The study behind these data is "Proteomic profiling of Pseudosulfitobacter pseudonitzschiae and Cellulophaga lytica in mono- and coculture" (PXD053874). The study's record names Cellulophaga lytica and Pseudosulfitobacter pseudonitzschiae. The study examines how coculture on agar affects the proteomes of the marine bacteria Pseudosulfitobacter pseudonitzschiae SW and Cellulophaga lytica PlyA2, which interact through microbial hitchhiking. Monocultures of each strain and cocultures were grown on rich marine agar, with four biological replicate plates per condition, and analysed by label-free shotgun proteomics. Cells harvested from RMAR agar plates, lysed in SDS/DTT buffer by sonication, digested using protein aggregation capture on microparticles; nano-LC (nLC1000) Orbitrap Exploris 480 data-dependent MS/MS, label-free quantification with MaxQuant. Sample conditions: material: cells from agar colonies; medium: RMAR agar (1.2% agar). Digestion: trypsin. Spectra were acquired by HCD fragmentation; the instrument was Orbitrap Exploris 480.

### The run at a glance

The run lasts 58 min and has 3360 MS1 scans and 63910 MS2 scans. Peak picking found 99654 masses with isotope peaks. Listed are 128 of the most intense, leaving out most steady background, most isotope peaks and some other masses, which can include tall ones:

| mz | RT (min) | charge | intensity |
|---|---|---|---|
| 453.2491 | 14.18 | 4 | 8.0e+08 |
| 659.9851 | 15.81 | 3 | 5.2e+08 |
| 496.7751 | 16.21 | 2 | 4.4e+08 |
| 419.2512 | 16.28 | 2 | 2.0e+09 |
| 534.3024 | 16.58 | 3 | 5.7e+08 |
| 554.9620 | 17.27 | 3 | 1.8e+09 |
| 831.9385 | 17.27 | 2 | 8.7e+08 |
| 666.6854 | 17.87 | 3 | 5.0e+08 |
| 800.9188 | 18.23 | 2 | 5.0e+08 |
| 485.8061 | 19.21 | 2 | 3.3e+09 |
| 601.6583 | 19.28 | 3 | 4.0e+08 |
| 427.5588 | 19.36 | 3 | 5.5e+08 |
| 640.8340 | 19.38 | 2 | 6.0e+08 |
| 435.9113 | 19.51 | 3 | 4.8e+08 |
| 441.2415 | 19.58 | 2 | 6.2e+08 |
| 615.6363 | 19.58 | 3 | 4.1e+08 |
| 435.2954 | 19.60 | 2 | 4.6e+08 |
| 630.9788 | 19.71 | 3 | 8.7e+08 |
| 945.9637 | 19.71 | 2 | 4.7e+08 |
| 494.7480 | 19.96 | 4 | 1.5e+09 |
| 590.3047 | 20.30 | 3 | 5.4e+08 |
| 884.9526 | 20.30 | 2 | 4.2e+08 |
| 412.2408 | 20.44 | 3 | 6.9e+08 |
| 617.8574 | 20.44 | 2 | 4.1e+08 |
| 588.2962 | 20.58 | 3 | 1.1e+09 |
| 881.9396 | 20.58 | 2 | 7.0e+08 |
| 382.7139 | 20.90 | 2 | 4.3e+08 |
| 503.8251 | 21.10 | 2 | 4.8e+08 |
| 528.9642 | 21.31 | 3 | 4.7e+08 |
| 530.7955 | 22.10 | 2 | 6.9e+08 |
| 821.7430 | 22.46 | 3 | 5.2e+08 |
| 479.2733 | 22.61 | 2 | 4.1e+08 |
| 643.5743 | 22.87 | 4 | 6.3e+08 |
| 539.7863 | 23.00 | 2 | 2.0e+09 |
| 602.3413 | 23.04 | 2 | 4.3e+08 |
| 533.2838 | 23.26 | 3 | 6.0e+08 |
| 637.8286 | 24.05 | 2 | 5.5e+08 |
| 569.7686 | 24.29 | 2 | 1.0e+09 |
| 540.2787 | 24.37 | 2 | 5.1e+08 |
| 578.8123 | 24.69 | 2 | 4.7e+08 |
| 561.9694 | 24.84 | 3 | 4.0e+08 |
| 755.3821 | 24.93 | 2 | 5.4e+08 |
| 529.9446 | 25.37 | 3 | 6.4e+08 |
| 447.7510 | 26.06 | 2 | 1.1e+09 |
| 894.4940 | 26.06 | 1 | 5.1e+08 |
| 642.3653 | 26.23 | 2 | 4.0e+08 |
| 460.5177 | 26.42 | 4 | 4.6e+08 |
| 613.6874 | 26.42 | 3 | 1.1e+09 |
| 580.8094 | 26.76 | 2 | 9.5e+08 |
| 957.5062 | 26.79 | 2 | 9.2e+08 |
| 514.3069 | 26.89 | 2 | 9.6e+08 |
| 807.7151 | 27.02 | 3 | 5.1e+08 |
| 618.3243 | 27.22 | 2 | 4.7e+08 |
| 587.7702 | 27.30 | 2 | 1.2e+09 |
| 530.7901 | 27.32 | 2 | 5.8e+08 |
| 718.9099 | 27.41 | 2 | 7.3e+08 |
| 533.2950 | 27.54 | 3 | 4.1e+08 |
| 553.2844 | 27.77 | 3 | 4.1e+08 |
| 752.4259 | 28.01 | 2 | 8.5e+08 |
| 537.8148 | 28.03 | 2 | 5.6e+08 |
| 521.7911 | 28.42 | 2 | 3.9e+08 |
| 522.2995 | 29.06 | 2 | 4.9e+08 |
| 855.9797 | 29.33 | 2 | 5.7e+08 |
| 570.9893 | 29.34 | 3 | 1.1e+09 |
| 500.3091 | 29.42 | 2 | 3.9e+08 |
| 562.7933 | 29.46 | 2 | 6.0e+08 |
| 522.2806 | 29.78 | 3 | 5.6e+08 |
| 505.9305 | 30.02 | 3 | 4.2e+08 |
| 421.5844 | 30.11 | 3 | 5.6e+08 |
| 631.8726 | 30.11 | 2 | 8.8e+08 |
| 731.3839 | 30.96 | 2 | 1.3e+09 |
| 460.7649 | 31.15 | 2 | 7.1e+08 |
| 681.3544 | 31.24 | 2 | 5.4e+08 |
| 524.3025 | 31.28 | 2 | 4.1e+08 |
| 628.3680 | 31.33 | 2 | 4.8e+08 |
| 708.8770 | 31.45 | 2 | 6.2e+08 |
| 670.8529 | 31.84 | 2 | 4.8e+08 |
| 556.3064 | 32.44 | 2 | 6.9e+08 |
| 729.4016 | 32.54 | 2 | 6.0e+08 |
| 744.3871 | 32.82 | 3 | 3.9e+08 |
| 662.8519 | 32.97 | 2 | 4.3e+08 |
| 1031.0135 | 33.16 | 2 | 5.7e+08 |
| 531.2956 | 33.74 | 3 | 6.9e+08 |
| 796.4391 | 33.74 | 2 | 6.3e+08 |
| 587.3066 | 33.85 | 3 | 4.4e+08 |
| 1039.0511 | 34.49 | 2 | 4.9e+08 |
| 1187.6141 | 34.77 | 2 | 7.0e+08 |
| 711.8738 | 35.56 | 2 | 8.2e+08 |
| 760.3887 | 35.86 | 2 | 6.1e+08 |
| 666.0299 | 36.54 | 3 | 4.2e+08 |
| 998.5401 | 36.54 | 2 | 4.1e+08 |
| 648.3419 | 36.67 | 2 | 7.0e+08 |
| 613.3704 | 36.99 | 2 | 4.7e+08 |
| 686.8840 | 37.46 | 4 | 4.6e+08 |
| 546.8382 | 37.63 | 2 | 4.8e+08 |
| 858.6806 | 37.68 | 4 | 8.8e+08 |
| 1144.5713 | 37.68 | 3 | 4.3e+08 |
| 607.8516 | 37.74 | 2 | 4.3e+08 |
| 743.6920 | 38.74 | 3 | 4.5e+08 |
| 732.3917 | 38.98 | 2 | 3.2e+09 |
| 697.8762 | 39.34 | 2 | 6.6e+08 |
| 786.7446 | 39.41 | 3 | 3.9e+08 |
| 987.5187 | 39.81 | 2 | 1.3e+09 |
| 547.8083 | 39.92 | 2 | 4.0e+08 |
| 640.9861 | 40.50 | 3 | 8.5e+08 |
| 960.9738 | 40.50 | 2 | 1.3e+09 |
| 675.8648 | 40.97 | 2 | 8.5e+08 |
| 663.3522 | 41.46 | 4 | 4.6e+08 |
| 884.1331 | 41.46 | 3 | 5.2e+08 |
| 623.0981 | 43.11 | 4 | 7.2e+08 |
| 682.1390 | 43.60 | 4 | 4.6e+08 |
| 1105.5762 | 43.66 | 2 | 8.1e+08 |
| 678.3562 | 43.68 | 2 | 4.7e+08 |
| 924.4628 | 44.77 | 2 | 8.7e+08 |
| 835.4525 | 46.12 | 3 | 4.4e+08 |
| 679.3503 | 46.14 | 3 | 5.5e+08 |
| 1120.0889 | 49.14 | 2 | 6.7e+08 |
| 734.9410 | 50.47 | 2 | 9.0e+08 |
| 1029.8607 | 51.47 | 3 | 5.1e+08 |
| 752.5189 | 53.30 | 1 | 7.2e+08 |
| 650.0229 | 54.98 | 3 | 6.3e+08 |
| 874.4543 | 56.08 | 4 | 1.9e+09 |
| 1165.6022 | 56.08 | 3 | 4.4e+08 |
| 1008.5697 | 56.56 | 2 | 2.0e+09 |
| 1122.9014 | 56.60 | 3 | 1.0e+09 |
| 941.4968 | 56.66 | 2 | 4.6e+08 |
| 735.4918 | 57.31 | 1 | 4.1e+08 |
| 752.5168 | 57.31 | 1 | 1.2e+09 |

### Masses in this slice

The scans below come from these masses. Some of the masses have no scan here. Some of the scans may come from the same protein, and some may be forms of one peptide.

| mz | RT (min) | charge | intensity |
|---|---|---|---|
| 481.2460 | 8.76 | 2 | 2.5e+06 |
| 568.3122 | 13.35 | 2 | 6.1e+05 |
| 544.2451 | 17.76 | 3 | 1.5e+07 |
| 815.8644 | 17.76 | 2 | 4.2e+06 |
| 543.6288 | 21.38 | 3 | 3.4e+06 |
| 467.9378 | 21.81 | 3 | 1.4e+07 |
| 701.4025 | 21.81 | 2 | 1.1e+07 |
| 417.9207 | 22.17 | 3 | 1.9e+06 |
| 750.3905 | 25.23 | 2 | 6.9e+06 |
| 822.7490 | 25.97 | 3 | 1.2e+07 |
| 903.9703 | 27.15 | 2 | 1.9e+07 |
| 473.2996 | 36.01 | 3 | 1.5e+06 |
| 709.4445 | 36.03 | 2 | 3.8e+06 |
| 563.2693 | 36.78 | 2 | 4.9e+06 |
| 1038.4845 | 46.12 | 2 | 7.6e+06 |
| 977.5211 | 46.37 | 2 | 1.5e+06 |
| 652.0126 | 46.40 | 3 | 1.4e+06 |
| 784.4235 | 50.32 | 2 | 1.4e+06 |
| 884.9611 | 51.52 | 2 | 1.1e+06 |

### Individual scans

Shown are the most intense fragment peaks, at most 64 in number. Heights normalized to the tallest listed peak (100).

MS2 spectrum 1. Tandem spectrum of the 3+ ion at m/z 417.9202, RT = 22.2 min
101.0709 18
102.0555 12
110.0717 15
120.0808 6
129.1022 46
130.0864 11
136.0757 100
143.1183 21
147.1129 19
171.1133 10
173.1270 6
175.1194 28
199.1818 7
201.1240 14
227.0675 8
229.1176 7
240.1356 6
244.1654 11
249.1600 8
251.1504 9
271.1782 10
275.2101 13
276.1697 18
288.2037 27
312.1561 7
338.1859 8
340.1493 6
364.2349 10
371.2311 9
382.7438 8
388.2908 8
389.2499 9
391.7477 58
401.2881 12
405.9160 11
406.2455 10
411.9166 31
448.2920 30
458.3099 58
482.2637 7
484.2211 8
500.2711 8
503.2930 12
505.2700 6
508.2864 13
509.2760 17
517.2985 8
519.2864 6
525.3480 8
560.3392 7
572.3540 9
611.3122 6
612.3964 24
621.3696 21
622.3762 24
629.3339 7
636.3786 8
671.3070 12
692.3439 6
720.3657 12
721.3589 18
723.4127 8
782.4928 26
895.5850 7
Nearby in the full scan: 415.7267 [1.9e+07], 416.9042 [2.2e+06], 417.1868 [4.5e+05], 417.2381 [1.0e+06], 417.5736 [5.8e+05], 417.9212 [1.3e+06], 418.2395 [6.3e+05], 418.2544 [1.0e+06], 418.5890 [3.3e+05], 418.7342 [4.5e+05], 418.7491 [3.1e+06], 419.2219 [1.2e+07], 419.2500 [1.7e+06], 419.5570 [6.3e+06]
Peak identities:
m/z 147.1129: y1+
m/z 275.2101: y2+
m/z 388.2908: y3+
m/z 525.3480: y4+
m/z 782.4928: y7+
m/z 391.7477: y7++
m/z 895.5850: y8+
m/z 448.2920: y8++
m/z 129.1022: y1-H2O+
m/z 130.0864: y1-NH3+
m/z 382.7438: y7-H2O++
m/z 227.0675: b2-NH3+
m/z 340.1493: b3-NH3+
m/z 509.2760: b5-H2O+
m/z 101.0709: a1+
m/z 411.9166: p-H2O+++
m/z 338.1859: internal-LSH
m/z 371.2311: internal-LGLS
m/z 110.0717: immonium H
Suggested sequence: QDILGLSHIKK
Match probability: 99%
From: Putative DNA polymerase III, delta subunit (Celly_1339, F0RHC5)

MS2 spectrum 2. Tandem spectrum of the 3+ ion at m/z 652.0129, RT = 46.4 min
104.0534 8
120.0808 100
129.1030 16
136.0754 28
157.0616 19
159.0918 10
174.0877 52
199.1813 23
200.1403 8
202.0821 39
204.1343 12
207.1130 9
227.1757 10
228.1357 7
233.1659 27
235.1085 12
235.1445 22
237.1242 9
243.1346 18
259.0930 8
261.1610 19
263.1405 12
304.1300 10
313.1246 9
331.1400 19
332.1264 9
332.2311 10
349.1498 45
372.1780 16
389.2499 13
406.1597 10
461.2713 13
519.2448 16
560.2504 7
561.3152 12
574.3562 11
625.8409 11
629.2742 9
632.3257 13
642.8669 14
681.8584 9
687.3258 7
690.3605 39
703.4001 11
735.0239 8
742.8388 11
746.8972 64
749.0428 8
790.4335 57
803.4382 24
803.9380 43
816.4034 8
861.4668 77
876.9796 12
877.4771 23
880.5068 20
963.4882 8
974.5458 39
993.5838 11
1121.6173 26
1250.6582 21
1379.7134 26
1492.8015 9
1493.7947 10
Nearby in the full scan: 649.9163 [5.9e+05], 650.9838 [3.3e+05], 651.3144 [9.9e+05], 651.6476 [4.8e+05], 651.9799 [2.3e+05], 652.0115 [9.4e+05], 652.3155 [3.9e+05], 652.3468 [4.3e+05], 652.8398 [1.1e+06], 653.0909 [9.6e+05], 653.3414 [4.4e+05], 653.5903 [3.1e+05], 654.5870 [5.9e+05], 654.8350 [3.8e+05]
Peak identities:
m/z 204.1343: y2+
m/z 332.2311: y3+
m/z 461.2713: y4+
m/z 574.3562: y5+
m/z 703.4001: y6+
m/z 790.4335: y7+
m/z 861.4668: y8+
m/z 974.5458: y9+
m/z 1121.6173: y10+
m/z 561.3152: y10++
m/z 1250.6582: y11+
m/z 625.8409: y11++
m/z 1379.7134: y12+
m/z 690.3605: y12++
m/z 1492.8015: y13+
m/z 746.8972: y13++
m/z 803.4382: y14++
m/z 876.9796: y15++
m/z 202.0821: b2+
m/z 349.1498: b3+
m/z 129.1030: y1-H2O+
m/z 331.1400: b3-H2O+
m/z 332.1264: b3-NH3+
m/z 687.3258: b6-NH3+
m/z 174.0877: a2+
m/z 199.1813: internal-II-CO
m/z 207.1130: internal-SF-CO
m/z 227.1757: internal-II
m/z 233.1659: internal-FI-CO
m/z 235.1085: internal-SF
m/z 243.1346: internal-IE
m/z 259.0930: internal-EE
m/z 261.1610: internal-FI
m/z 372.1780: internal-IEE
m/z 406.1597: internal-EEF
m/z 519.2448: internal-IEEF
m/z 120.0808: immonium F
m/z 803.9380: y14++ isotope
m/z 877.4771: y15++ isotope
m/z 1493.7947: y13+ isotope
Suggested sequence: NSFIIEEFLASEIEKGK
Match probability: 99%
From: D-lactate dehydrogenase (Cytochrome) (Celly_2821, F0RBI8)

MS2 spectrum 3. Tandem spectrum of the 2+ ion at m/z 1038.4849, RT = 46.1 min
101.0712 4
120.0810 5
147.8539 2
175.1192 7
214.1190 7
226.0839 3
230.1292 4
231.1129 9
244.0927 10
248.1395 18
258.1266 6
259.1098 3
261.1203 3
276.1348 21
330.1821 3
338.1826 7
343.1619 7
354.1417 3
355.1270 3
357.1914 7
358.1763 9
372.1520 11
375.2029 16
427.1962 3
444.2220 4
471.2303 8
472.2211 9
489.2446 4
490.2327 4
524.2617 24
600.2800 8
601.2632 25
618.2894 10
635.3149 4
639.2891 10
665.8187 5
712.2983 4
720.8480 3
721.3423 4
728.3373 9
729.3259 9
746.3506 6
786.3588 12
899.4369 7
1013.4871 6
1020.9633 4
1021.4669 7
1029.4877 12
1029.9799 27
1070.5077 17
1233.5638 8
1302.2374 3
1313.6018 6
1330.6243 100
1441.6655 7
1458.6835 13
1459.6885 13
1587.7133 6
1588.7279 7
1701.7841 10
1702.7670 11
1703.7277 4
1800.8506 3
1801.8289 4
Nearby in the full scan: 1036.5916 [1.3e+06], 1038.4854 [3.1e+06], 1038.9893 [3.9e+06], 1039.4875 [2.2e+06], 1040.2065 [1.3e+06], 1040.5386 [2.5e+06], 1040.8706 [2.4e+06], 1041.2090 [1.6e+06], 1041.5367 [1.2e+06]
Peak identities:
m/z 175.1192: y1+
m/z 338.1826: y2+
m/z 524.2617: y3+
m/z 639.2891: y4+
m/z 786.3588: y5+
m/z 899.4369: y6+
m/z 1013.4871: y7+
m/z 1070.5077: y8+
m/z 1233.5638: y9+
m/z 1330.6243: y10+
m/z 665.8187: y10++
m/z 1458.6835: y11+
m/z 1587.7133: y12+
m/z 1800.8506: y14+
m/z 276.1348: b2+
m/z 375.2029: b3+
m/z 489.2446: b4+
m/z 618.2894: b5+
m/z 746.3506: b6+
m/z 1313.6018: y10-NH3+
m/z 1441.6655: y11-NH3+
m/z 258.1266: b2-H2O+
m/z 259.1098: b2-NH3+
m/z 357.1914: b3-H2O+
m/z 358.1763: b3-NH3+
m/z 472.2211: b4-NH3+
m/z 600.2800: b5-H2O+
m/z 601.2632: b5-NH3+
m/z 728.3373: b6-H2O+
m/z 729.3259: b6-NH3+
m/z 101.0712: a1+
m/z 248.1395: a2+
m/z 1029.4877: p-H2O++
m/z 1029.9799: p-NH3++
m/z 214.1190: internal-VN
m/z 226.0839: internal-NE-H2O
m/z 244.0927: internal-NE
m/z 343.1619: internal-VNE
m/z 354.1417: internal-NEQ-H2O
m/z 372.1520: internal-NEQ
m/z 490.2327: internal-FVNE
m/z 120.0810: immonium F
m/z 1459.6885: y11+ isotope
m/z 1588.7279: y12+ isotope
Suggested sequence: QFVNEQPYGNLFDWYR
Match probability: 99%
From: Putative DNA polymerase III, delta subunit (Celly_1339, F0RHC5)

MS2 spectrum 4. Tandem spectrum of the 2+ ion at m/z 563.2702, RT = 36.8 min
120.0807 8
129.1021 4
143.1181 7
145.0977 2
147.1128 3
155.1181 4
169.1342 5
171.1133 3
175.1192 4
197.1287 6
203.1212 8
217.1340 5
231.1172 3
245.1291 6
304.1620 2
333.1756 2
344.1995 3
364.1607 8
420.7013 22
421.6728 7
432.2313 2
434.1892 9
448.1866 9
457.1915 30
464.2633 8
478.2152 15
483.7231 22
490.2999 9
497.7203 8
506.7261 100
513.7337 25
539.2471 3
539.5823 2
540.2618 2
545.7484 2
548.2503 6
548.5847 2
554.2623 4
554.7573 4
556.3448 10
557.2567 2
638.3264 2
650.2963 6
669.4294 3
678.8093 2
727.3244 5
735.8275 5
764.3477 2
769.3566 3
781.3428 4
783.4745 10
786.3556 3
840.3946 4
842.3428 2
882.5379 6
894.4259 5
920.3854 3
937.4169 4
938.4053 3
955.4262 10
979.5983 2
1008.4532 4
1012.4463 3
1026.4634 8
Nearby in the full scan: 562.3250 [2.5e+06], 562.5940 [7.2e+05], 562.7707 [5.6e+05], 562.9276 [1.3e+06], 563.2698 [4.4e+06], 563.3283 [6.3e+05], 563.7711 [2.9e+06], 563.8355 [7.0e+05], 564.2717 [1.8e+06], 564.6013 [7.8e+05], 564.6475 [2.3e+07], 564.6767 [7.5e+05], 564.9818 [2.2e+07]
Peak identities:
m/z 147.1128: y1+
m/z 333.1756: y3+
m/z 650.2963: y5+
m/z 781.3428: y6+
m/z 894.4259: y7+
m/z 231.1172: b2+
m/z 344.1995: b3+
m/z 129.1021: y1-H2O+
m/z 1008.4532: y8-NH3+
m/z 203.1212: a2+
m/z 554.2623: p-NH3++
Suggested sequence: VMIMWMADK with an M+1 precursor
Match probability: 70%
From: Putative DNA polymerase III, delta subunit (Celly_1339, F0RHC5), if the peptide is right

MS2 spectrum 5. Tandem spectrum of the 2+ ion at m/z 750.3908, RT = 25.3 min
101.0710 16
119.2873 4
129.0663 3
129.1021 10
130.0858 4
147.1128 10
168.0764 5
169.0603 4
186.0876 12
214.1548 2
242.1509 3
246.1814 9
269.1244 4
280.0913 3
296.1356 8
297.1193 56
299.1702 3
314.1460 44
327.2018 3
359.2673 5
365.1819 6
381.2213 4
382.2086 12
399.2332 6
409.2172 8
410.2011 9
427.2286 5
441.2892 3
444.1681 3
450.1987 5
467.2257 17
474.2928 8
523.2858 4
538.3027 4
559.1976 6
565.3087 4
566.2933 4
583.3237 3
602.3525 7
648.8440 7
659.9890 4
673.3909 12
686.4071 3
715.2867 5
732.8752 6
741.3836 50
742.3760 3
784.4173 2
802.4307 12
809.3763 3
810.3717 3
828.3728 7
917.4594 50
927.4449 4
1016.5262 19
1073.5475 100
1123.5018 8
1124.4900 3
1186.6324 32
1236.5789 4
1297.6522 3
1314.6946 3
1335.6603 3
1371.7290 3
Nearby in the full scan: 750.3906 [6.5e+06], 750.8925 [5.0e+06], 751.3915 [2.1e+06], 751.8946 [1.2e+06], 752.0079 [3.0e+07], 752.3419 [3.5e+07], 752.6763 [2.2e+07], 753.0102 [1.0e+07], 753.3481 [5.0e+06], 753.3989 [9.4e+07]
Peak identities:
m/z 147.1128: y1+
m/z 246.1814: y2+
m/z 359.2673: y3+
m/z 474.2928: y4+
m/z 602.3525: y5+
m/z 673.3909: y6+
m/z 802.4307: y7+
m/z 917.4594: y8+
m/z 1016.5262: y9+
m/z 1073.5475: y10+
m/z 1186.6324: y11+
m/z 1314.6946: y12+
m/z 186.0876: b2+
m/z 314.1460: b3+
m/z 427.2286: b4+
m/z 583.3237: b6+
m/z 129.1021: y1-H2O+
m/z 130.0858: y1-NH3+
m/z 784.4173: y7-H2O+
m/z 648.8440: y12-H2O++
m/z 168.0764: b2-H2O+
m/z 169.0603: b2-NH3+
m/z 296.1356: b3-H2O+
m/z 297.1193: b3-NH3+
m/z 409.2172: b4-H2O+
m/z 410.2011: b4-NH3+
m/z 467.2257: b5-NH3+
m/z 565.3087: b6-H2O+
m/z 566.2933: b6-NH3+
m/z 809.3763: b8-H2O+
m/z 810.3717: b8-NH3+
m/z 1123.5018: b11-H2O+
m/z 1124.4900: b11-NH3+
m/z 1236.5789: b12-H2O+
m/z 1335.6603: b13-H2O+
m/z 101.0710: a1+
m/z 399.2332: a4+
m/z 741.3836: p-H2O++
m/z 214.1548: internal-QI-CO
m/z 242.1509: internal-QI
m/z 299.1702: internal-GQI
Suggested sequence: QGQIGVDEAQDIVK
Match probability: 99%
From: Putative DNA polymerase III, delta subunit (Celly_1339, F0RHC5)

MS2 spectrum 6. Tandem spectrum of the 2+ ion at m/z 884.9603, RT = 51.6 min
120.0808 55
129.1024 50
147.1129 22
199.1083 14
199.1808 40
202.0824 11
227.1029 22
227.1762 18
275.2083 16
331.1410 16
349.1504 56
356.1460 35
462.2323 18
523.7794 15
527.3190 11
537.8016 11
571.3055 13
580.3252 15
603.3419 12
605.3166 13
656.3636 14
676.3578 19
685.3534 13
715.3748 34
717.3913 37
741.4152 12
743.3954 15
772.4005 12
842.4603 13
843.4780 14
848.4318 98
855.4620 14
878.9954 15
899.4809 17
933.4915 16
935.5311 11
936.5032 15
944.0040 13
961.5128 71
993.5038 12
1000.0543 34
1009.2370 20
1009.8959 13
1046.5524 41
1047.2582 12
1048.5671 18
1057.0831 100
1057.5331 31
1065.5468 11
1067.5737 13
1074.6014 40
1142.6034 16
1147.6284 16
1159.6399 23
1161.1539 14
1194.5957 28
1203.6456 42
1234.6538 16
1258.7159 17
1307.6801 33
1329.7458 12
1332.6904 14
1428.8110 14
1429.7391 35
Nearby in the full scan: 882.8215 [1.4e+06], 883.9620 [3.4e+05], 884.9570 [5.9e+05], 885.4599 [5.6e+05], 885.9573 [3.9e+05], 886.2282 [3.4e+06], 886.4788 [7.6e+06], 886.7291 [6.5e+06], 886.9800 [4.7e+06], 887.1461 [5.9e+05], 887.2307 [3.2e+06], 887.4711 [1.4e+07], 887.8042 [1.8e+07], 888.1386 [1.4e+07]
Compared with scan 2, the neutral mass is about 185.11 Da lighter. Recurring here: scan 2's b2+ and b3+. Moved by the same mass: that scan's y7+ to 605.3166 (y5+ here), y8+ to 676.3578 (y6+ here), y10+ to 936.5032 (y8+ here), y11+ to 1065.5468 (y9+ here), y12+ to 1194.5957 (y10+ here).
Peak identities:
m/z 147.1129: y1+
m/z 605.3166: y5+
m/z 676.3578: y6+
m/z 936.5032: y8+
m/z 1065.5468: y9+
m/z 1194.5957: y10+
m/z 1307.6801: y11+
m/z 202.0824: b2+
m/z 349.1504: b3+
m/z 462.2323: b4+
m/z 129.1024: y1-H2O+
m/z 772.4005: y7-NH3+
m/z 331.1410: b3-H2O+
m/z 120.0808: immonium F
Suggested sequence: NSFIIEEFLASEIEK
Match probability: 99%
From: D-lactate dehydrogenase (Cytochrome) (Celly_2821, F0RBI8)

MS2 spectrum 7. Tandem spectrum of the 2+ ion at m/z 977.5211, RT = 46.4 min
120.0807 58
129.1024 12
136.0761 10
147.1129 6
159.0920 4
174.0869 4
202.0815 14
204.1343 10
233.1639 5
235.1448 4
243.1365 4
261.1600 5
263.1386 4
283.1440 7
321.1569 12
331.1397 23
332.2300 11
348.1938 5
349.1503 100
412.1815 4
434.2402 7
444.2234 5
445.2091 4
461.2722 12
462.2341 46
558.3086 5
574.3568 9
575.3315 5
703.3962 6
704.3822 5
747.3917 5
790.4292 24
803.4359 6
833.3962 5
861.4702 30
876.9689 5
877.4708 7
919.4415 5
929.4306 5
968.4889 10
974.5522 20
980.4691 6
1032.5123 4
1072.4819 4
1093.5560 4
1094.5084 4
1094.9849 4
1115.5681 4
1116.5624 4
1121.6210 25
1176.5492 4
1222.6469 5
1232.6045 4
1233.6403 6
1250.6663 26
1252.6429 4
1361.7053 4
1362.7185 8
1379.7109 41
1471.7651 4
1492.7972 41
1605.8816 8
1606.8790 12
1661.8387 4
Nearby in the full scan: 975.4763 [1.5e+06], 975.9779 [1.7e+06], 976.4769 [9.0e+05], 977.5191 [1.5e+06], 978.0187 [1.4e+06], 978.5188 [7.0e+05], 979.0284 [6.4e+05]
The same neutral mass as scan 2, at another charge and at about the same time. Recurring here: scan 2's y8+, y9+, y10+, y11+, y12+, y13+, y14++ and y15++.
Peak identities:
m/z 147.1129: y1+
m/z 204.1343: y2+
m/z 332.2300: y3+
m/z 461.2722: y4+
m/z 574.3568: y5+
m/z 703.3962: y6+
m/z 790.4292: y7+
m/z 861.4702: y8+
m/z 974.5522: y9+
m/z 1121.6210: y10+
m/z 1250.6663: y11+
m/z 1379.7109: y12+
m/z 1492.7972: y13+
m/z 1605.8816: y14+
m/z 803.4359: y14++
m/z 876.9689: y15++
m/z 202.0815: b2+
m/z 349.1503: b3+
m/z 462.2341: b4+
m/z 833.3962: b7+
m/z 980.4691: b8+
m/z 1093.5560: b9+
m/z 129.1024: y1-H2O+
m/z 1233.6403: y11-NH3+
m/z 1361.7053: y12-H2O+
m/z 331.1397: b3-H2O+
m/z 444.2234: b4-H2O+
m/z 445.2091: b4-NH3+
m/z 174.0869: a2+
m/z 321.1569: a3+
m/z 434.2402: a4+
m/z 233.1639: internal-FI-CO
m/z 243.1365: internal-IE
m/z 261.1600: internal-FI
m/z 348.1938: internal-SFI
m/z 120.0807: immonium F
m/z 877.4708: y15++ isotope
m/z 1606.8790: y14+ isotope
Suggested sequence: NSFIIEEFLASEIEKGK
Match probability: 90%
From: D-lactate dehydrogenase (Cytochrome) (Celly_2821, F0RBI8)

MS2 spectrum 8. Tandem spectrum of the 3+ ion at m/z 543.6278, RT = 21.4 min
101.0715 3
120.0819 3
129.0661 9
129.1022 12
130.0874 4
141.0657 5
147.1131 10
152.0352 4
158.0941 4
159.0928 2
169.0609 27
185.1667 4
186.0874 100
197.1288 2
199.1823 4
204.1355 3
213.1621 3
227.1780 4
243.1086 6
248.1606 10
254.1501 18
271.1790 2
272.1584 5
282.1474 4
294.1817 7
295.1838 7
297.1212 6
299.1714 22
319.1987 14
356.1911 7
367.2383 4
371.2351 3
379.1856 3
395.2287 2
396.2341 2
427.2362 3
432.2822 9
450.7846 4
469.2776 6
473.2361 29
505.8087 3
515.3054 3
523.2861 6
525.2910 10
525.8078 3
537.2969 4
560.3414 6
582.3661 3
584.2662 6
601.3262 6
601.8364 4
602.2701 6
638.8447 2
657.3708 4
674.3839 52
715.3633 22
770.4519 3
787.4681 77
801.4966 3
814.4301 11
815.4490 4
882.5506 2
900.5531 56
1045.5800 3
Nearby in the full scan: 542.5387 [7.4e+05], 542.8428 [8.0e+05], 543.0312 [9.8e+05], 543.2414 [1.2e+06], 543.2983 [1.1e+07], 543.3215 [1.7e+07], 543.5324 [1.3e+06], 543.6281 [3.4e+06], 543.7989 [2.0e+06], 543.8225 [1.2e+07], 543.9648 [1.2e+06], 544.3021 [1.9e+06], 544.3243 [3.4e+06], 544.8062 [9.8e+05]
Peak identities:
m/z 147.1131: y1+
m/z 801.4966: y7+
m/z 1045.5800: y9+
m/z 523.2861: y9++
m/z 601.3262: y11++
m/z 186.0874: b2+
m/z 427.2362: b4+
m/z 129.1022: y1-H2O+
m/z 130.0874: y1-NH3+
m/z 169.0609: b2-NH3+
m/z 297.1212: b3-NH3+
m/z 101.0715: a1+
m/z 158.0941: a2+
m/z 537.2969: p-H2O+++
m/z 299.1714: internal-GQI
Suggested sequence: QGQIGVDEAQDIVKK with an M+1 precursor
Match probability: 40%
From: Putative DNA polymerase III, delta subunit (Celly_1339, F0RHC5), if the peptide is right

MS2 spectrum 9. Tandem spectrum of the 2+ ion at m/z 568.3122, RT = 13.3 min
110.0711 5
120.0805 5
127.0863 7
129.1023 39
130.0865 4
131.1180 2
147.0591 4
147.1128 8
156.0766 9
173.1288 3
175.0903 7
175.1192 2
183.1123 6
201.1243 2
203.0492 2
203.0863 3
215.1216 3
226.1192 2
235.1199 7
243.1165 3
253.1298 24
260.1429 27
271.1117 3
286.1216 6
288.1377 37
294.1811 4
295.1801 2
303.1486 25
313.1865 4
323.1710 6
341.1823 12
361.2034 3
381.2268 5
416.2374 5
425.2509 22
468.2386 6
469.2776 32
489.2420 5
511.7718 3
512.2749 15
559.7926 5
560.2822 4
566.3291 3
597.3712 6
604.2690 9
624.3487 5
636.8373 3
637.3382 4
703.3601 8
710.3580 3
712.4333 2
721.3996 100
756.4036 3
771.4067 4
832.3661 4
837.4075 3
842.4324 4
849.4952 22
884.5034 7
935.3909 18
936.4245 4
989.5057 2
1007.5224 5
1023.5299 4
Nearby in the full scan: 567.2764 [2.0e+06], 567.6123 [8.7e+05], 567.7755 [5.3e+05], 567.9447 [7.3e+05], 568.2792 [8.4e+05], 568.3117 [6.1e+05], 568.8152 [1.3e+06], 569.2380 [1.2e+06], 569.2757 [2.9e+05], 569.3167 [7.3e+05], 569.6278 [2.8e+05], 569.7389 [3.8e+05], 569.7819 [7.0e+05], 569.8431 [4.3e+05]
Peak identities:
m/z 147.1128: y1+
m/z 294.1811: y2+
m/z 837.4075: y7+
m/z 1007.5224: y9+
m/z 771.4067: b7+
m/z 842.4324: b8+
m/z 989.5057: b9+
m/z 129.1023: y1-H2O+
m/z 130.0865: y1-NH3+
m/z 559.7926: p-NH3++
m/z 120.0805: immonium F
Suggested sequence: KGLDQQTAFK
Match probability: 90%
From: Putative DNA polymerase III, delta subunit (Celly_1339, F0RHC5)

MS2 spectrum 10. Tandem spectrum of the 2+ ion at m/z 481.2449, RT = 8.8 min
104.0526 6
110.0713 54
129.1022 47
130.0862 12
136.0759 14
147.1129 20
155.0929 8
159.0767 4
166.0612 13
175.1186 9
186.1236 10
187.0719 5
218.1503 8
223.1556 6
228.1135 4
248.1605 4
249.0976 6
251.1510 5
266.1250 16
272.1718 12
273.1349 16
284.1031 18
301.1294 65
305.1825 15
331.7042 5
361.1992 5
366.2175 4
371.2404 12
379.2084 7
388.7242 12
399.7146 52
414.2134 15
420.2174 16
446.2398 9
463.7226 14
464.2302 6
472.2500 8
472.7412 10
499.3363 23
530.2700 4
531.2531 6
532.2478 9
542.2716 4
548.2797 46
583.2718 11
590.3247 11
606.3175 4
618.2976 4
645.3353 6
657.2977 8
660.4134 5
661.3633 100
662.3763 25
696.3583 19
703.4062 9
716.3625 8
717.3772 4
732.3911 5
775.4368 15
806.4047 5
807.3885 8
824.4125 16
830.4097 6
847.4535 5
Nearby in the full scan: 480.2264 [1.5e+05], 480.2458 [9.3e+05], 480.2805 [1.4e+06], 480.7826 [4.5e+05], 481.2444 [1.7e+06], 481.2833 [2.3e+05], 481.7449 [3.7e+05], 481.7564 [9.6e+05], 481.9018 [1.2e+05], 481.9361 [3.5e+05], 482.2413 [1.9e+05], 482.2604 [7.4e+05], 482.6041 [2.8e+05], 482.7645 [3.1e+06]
Peak identities:
m/z 147.1129: y1+
m/z 248.1605: y2+
m/z 305.1825: y3+
m/z 583.2718: y5+
m/z 696.3583: y6+
m/z 824.4125: y7+
m/z 266.1250: b2+
m/z 379.2084: b3+
m/z 542.2716: b4+
m/z 657.2977: b5+
m/z 129.1022: y1-H2O+
m/z 130.0862: y1-NH3+
m/z 806.4047: y7-H2O+
m/z 807.3885: y7-NH3+
m/z 249.0976: b2-NH3+
m/z 361.1992: b3-H2O+
m/z 110.0713: immonium H
m/z 136.0759: immonium Y
Suggested sequence: HQIYDGTK
Match probability: 90%
From: D-lactate dehydrogenase (Cytochrome) (Celly_2821, F0RBI8)
Probable co-eluting peptide: YHIQTSGR, 2+, precursor 481.25. Ions: y1+ 175.1186, b2+ 301.1294, b3+ 414.2134, y4+ 420.2174, y5+ 548.2797, y6+ 661.3633

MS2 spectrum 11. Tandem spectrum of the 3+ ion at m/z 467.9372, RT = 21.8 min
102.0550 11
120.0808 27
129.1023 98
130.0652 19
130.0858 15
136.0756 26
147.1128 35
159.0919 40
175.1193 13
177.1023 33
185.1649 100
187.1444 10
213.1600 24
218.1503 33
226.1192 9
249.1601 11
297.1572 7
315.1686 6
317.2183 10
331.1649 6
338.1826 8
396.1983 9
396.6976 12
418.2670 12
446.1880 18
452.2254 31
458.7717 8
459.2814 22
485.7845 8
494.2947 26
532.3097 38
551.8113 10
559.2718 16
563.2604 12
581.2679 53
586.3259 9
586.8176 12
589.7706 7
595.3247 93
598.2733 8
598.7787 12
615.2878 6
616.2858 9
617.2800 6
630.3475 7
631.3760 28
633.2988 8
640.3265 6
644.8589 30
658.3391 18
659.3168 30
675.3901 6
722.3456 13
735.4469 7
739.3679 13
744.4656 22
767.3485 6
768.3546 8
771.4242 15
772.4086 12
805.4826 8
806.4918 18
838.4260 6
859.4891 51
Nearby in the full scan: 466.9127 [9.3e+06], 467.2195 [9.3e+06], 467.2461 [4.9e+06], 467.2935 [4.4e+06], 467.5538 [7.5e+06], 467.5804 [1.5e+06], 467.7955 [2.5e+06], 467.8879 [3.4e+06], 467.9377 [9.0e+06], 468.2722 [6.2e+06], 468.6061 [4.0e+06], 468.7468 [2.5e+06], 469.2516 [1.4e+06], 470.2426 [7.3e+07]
Peak identities:
m/z 147.1128: y1+
m/z 218.1503: y2+
m/z 317.2183: y3+
m/z 418.2670: y4+
m/z 532.3097: y5+
m/z 631.3760: y6+
m/z 744.4656: y7+
m/z 859.4891: y8+
m/z 494.2947: y9++
m/z 551.8113: y10++
m/z 595.3247: y11++
m/z 644.8589: y12++
m/z 213.1600: b2+
m/z 658.3391: b6+
m/z 771.4242: b7+
m/z 129.1023: y1-H2O+
m/z 130.0858: y1-NH3+
m/z 485.7845: y9-NH3++
m/z 586.8176: y11-NH3++
m/z 640.3265: b6-H2O+
m/z 185.1649: a2+
m/z 630.3475: a6+
m/z 297.1572: internal-VNT-H2O
m/z 315.1686: internal-VNT
m/z 446.1880: internal-SDKD
Suggested sequence: LVSDKDLVNTVAK
Match probability: 99%
From: D-lactate dehydrogenase (Cytochrome) (Celly_2821, F0RBI8)
Probable co-eluting peptide: GFKNEGWENYR, 3+, precursor 467.22. Ions: y1+ 175.1193, y2+ 338.1826, y3+ 452.2254, y4+ 581.2679, b6+ 633.2988, y5+ 767.3485

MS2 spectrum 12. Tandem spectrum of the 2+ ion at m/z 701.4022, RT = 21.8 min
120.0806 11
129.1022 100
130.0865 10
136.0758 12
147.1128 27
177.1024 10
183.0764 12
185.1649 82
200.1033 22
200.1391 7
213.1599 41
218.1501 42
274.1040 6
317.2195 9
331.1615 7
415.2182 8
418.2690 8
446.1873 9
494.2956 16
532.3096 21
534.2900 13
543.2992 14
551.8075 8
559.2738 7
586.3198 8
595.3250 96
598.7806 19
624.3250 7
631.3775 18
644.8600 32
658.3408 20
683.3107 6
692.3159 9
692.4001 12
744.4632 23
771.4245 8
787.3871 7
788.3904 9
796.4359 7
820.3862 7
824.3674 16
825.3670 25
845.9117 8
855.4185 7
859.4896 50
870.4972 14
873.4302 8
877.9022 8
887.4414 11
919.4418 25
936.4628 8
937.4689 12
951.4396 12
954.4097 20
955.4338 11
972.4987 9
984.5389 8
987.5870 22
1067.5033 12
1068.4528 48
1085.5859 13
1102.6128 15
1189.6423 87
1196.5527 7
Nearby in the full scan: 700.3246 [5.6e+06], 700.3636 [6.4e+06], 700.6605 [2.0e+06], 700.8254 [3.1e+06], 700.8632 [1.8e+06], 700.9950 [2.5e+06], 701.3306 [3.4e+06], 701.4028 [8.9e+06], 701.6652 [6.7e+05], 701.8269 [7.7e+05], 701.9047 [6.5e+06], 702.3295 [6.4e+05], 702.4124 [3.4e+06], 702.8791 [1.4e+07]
The same neutral mass as scan 11, in a different charge state and at about the same time. The peaks in common include scan 11's y5+, y6+, y7+, y8+, y9++, y10++, y11++ and y12++.
Peak identities:
m/z 147.1128: y1+
m/z 218.1501: y2+
m/z 317.2195: y3+
m/z 418.2690: y4+
m/z 532.3096: y5+
m/z 631.3775: y6+
m/z 744.4632: y7+
m/z 859.4896: y8+
m/z 987.5870: y9+
m/z 494.2956: y9++
m/z 1102.6128: y10+
m/z 551.8075: y10++
m/z 1189.6423: y11+
m/z 595.3250: y11++
m/z 644.8600: y12++
m/z 213.1599: b2+
m/z 415.2182: b4+
m/z 658.3408: b6+
m/z 771.4245: b7+
m/z 870.4972: b8+
m/z 984.5389: b9+
m/z 1085.5859: b10+
m/z 543.2992: b10++
m/z 129.1022: y1-H2O+
m/z 130.0865: y1-NH3+
m/z 200.1391: y2-H2O+
m/z 586.3198: y11-H2O++
m/z 534.2900: b10-H2O++
m/z 185.1649: a2+
m/z 692.4001: p-H2O++
m/z 331.1615: internal-SDK
m/z 446.1873: internal-SDKD
Suggested sequence: LVSDKDLVNTVAK
Match probability: 99%
From: D-lactate dehydrogenase (Cytochrome) (Celly_2821, F0RBI8)

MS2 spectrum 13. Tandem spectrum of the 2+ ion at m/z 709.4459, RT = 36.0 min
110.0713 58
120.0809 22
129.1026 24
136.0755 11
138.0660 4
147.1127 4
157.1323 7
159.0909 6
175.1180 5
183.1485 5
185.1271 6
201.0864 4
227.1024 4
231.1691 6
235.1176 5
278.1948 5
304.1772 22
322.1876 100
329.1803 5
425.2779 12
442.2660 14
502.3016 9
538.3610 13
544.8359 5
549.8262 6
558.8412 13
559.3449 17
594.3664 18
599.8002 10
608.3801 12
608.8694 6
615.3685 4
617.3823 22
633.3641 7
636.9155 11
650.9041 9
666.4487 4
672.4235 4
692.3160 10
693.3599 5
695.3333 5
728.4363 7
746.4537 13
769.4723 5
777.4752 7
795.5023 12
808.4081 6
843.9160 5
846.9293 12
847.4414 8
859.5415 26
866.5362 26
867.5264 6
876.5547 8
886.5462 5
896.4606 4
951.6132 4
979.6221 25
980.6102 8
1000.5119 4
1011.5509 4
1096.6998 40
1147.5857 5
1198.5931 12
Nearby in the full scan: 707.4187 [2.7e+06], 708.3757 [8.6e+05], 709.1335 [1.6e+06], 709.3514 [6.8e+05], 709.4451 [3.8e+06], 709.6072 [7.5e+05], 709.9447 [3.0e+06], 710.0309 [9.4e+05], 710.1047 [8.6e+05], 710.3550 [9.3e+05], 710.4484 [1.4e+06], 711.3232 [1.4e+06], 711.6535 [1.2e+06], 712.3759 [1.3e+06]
Peak identities:
m/z 231.1691: y2+
m/z 559.3449: y5+
m/z 672.4235: y6+
m/z 886.5462: y8+
m/z 1096.6998: y10+
m/z 617.3823: y11++
m/z 185.1271: b2+
m/z 322.1876: b3+
m/z 633.3641: b6+
m/z 746.4537: b7+
m/z 859.5415: b8+
m/z 558.8412: b10++
m/z 594.3664: b11++
m/z 650.9041: b12++
m/z 608.3801: y11-H2O++
m/z 608.8694: y11-NH3++
m/z 304.1772: b3-H2O+
m/z 615.3685: b6-H2O+
m/z 728.4363: b7-H2O+
m/z 549.8262: b10-H2O++
m/z 157.1323: a2+
m/z 201.0864: internal-EA
m/z 235.1176: internal-HP
m/z 329.1803: internal-KEA
m/z 425.2779: internal-PITI
m/z 442.2660: internal-IKEA
m/z 538.3610: internal-PITII
m/z 110.0713: immonium H
Suggested sequence: ALHPITIIKEALV
Match probability: 99%
From: D-lactate dehydrogenase (Cytochrome) (Celly_2821, F0RBI8)

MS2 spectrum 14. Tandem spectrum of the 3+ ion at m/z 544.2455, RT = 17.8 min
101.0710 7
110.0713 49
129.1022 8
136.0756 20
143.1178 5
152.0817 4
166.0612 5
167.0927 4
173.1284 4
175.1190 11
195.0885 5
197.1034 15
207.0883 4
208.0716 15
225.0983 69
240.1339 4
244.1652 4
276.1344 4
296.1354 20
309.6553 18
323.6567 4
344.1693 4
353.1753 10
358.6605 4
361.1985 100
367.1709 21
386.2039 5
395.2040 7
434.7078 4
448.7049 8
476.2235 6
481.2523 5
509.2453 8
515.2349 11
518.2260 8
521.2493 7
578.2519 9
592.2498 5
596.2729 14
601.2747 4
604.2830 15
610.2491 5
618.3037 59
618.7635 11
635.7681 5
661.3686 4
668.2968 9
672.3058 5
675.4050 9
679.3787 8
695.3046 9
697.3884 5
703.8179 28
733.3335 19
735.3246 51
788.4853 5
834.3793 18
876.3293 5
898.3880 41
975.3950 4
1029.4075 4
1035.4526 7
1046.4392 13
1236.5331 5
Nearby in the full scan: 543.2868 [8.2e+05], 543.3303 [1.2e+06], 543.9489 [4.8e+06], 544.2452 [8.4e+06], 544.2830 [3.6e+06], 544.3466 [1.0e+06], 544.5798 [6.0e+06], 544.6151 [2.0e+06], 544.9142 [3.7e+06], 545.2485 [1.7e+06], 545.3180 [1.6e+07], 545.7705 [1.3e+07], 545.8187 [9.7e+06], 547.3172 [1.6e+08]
Peak identities:
m/z 175.1190: y1+
m/z 361.1985: y2+
m/z 476.2235: y3+
m/z 604.2830: y4+
m/z 735.3246: y5+
m/z 898.3880: y6+
m/z 1035.4526: y7+
m/z 518.2260: y7++
m/z 1236.5331: y9+
m/z 618.7635: y9++
m/z 668.2968: y10++
m/z 703.8179: y11++
m/z 515.2349: y12+++
m/z 225.0983: b2+
m/z 296.1354: b3+
m/z 395.2040: b4+
m/z 596.2729: b6+
m/z 733.3335: b7+
m/z 367.1709: b7++
m/z 448.7049: b8++
m/z 578.2519: b10++
m/z 635.7681: b11++
m/z 344.1693: y2-NH3+
m/z 610.2491: y9-NH3++
m/z 695.3046: y11-NH3++
m/z 207.0883: b2-H2O+
m/z 358.6605: b7-NH3++
m/z 197.1034: a2+
m/z 101.0710: immonium Q
m/z 110.0713: immonium H
m/z 136.0756: immonium Y
Suggested sequence: SHAVSNHYMQDWR
Match probability: 99%
From: Putative DNA polymerase III, delta subunit (Celly_1339, F0RHC5)

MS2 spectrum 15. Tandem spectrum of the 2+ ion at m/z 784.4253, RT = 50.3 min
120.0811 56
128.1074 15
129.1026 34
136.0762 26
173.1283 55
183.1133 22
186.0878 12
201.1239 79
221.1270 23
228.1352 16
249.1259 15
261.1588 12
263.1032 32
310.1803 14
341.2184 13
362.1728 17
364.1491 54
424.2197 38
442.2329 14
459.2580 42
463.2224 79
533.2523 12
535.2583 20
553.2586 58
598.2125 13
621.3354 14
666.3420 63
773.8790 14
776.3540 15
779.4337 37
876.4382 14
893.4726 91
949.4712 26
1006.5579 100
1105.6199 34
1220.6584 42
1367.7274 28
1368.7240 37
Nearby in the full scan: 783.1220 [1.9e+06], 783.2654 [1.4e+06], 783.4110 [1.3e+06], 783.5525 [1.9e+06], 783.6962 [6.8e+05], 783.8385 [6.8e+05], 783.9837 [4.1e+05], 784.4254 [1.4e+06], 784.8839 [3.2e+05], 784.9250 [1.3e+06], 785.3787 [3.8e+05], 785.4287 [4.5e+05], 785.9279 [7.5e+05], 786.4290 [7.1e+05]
Peak identities:
m/z 310.1803: y2+
m/z 424.2197: y3+
m/z 553.2586: y4+
m/z 666.3420: y5+
m/z 779.4337: y6+
m/z 893.4726: y7+
m/z 1006.5579: y8+
m/z 1105.6199: y9+
m/z 1220.6584: y10+
m/z 1367.7274: y11+
m/z 201.1239: b2+
m/z 463.2224: b4+
m/z 129.1026: y1-H2O+
m/z 535.2583: y4-H2O+
m/z 876.4382: y7-NH3+
m/z 183.1133: b2-H2O+
m/z 173.1283: a2+
m/z 221.1270: internal-TF-CO
m/z 228.1352: internal-LN
m/z 249.1259: internal-TF
m/z 263.1032: internal-FD
m/z 341.2184: internal-LNI
m/z 362.1728: internal-FDV
m/z 364.1491: internal-TFD
m/z 442.2329: internal-DVLN
m/z 120.0811: immonium F
m/z 136.0762: immonium Y
m/z 1368.7240: y11+ isotope
Suggested sequence: VTFDVLNIIENYK
Match probability: 99%
From: D-lactate dehydrogenase (Cytochrome) (Celly_2821, F0RBI8)

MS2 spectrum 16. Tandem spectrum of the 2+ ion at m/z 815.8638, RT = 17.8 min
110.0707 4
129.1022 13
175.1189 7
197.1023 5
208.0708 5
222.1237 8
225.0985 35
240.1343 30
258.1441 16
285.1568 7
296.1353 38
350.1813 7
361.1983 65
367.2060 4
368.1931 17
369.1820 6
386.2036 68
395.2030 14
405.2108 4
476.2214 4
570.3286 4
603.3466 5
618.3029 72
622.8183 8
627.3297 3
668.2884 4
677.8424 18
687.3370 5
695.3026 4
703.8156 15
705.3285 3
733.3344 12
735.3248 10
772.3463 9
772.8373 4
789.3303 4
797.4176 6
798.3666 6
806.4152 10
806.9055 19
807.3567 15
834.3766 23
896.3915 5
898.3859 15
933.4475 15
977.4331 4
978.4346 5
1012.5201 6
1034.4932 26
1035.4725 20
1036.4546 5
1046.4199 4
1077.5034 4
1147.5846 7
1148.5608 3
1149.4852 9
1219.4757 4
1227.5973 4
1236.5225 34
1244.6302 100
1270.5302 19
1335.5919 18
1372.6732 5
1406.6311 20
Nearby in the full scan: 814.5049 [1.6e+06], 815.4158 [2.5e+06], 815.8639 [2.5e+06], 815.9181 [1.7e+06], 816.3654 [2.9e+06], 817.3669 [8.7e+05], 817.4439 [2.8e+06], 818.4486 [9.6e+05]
Same neutral mass as scan 14, in a different charge state and at about the same time. The peaks in common include scan 14's b7+, y1+, y2+, y3+, y5+, y6+, y9+ and y11++.
Peak identities:
m/z 175.1189: y1+
m/z 361.1983: y2+
m/z 476.2214: y3+
m/z 735.3248: y5+
m/z 898.3859: y6+
m/z 1149.4852: y8+
m/z 1236.5225: y9+
m/z 1335.5919: y10+
m/z 1406.6311: y11+
m/z 703.8156: y11++
m/z 772.3463: y12++
m/z 225.0985: b2+
m/z 296.1353: b3+
m/z 395.2030: b4+
m/z 733.3344: b7+
m/z 896.3915: b8+
m/z 1270.5302: b11+
m/z 695.3026: y11-NH3++
m/z 197.1023: a2+
m/z 367.2060: a4+
m/z 807.3567: p-NH3++
m/z 240.1343: internal-AVS-H2O
m/z 258.1441: internal-AVS
m/z 110.0707: immonium H
Suggested sequence: SHAVSNHYMQDWR
Match probability: 99%
From: Putative DNA polymerase III, delta subunit (Celly_1339, F0RHC5)

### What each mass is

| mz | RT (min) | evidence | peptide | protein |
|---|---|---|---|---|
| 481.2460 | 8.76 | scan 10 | HQIYDGTK | D-lactate dehydrogenase (Cytochrome) (F0RBI8) |
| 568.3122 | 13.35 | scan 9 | KGLDQQTAFK | Putative DNA polymerase III, delta subunit (F0RHC5) |
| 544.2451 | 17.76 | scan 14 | SHAVSNHYMQDWR | Putative DNA polymerase III, delta subunit (F0RHC5) |
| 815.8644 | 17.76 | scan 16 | SHAVSNHYMQDWR | Putative DNA polymerase III, delta subunit (F0RHC5) |
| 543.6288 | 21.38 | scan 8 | QGQIGVDEAQDIVKK with an M+1 precursor (only a guess) | Putative DNA polymerase III, delta subunit (F0RHC5), if the peptide is right |
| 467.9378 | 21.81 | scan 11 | LVSDKDLVNTVAK | D-lactate dehydrogenase (Cytochrome) (F0RBI8) |
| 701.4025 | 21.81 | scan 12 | LVSDKDLVNTVAK | D-lactate dehydrogenase (Cytochrome) (F0RBI8) |
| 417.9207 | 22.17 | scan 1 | QDILGLSHIKK | Putative DNA polymerase III, delta subunit (F0RHC5) |
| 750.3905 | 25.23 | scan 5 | QGQIGVDEAQDIVK | Putative DNA polymerase III, delta subunit (F0RHC5) |
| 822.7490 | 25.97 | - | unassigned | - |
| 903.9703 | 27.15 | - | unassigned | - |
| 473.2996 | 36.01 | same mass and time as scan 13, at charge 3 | ALHPITIIKEALV | D-lactate dehydrogenase (Cytochrome) (F0RBI8) |
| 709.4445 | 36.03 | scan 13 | ALHPITIIKEALV | D-lactate dehydrogenase (Cytochrome) (F0RBI8) |
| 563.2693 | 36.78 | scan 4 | VMIMWMADK with an M+1 precursor (uncertain) | Putative DNA polymerase III, delta subunit (F0RHC5), if the peptide is right |
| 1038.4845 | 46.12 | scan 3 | QFVNEQPYGNLFDWYR | Putative DNA polymerase III, delta subunit (F0RHC5) |
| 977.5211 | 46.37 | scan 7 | NSFIIEEFLASEIEKGK | D-lactate dehydrogenase (Cytochrome) (F0RBI8) |
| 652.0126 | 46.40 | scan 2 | NSFIIEEFLASEIEKGK | D-lactate dehydrogenase (Cytochrome) (F0RBI8) |
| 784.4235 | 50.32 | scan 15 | VTFDVLNIIENYK | D-lactate dehydrogenase (Cytochrome) (F0RBI8) |
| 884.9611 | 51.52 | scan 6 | NSFIIEEFLASEIEK | D-lactate dehydrogenase (Cytochrome) (F0RBI8) |

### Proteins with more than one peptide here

- Scans 1, 3, 5, 9, 14 and 16: 5 peptides of Putative DNA polymerase III, delta subunit (Celly_1339, F0RHC5). These scans cover residues 4-14, 92-120, 128-141 and 222-231 of its 383 residues. Scans 4 and 8 may belong here too.
- Scans 2, 6, 7, 10, 11, 12, 13 and 15: 6 peptides of D-lactate dehydrogenase (Cytochrome) (Celly_2821, F0RBI8). These scans cover residues 821-850, 879-891, 946-953 and 956-968 of its 968 residues.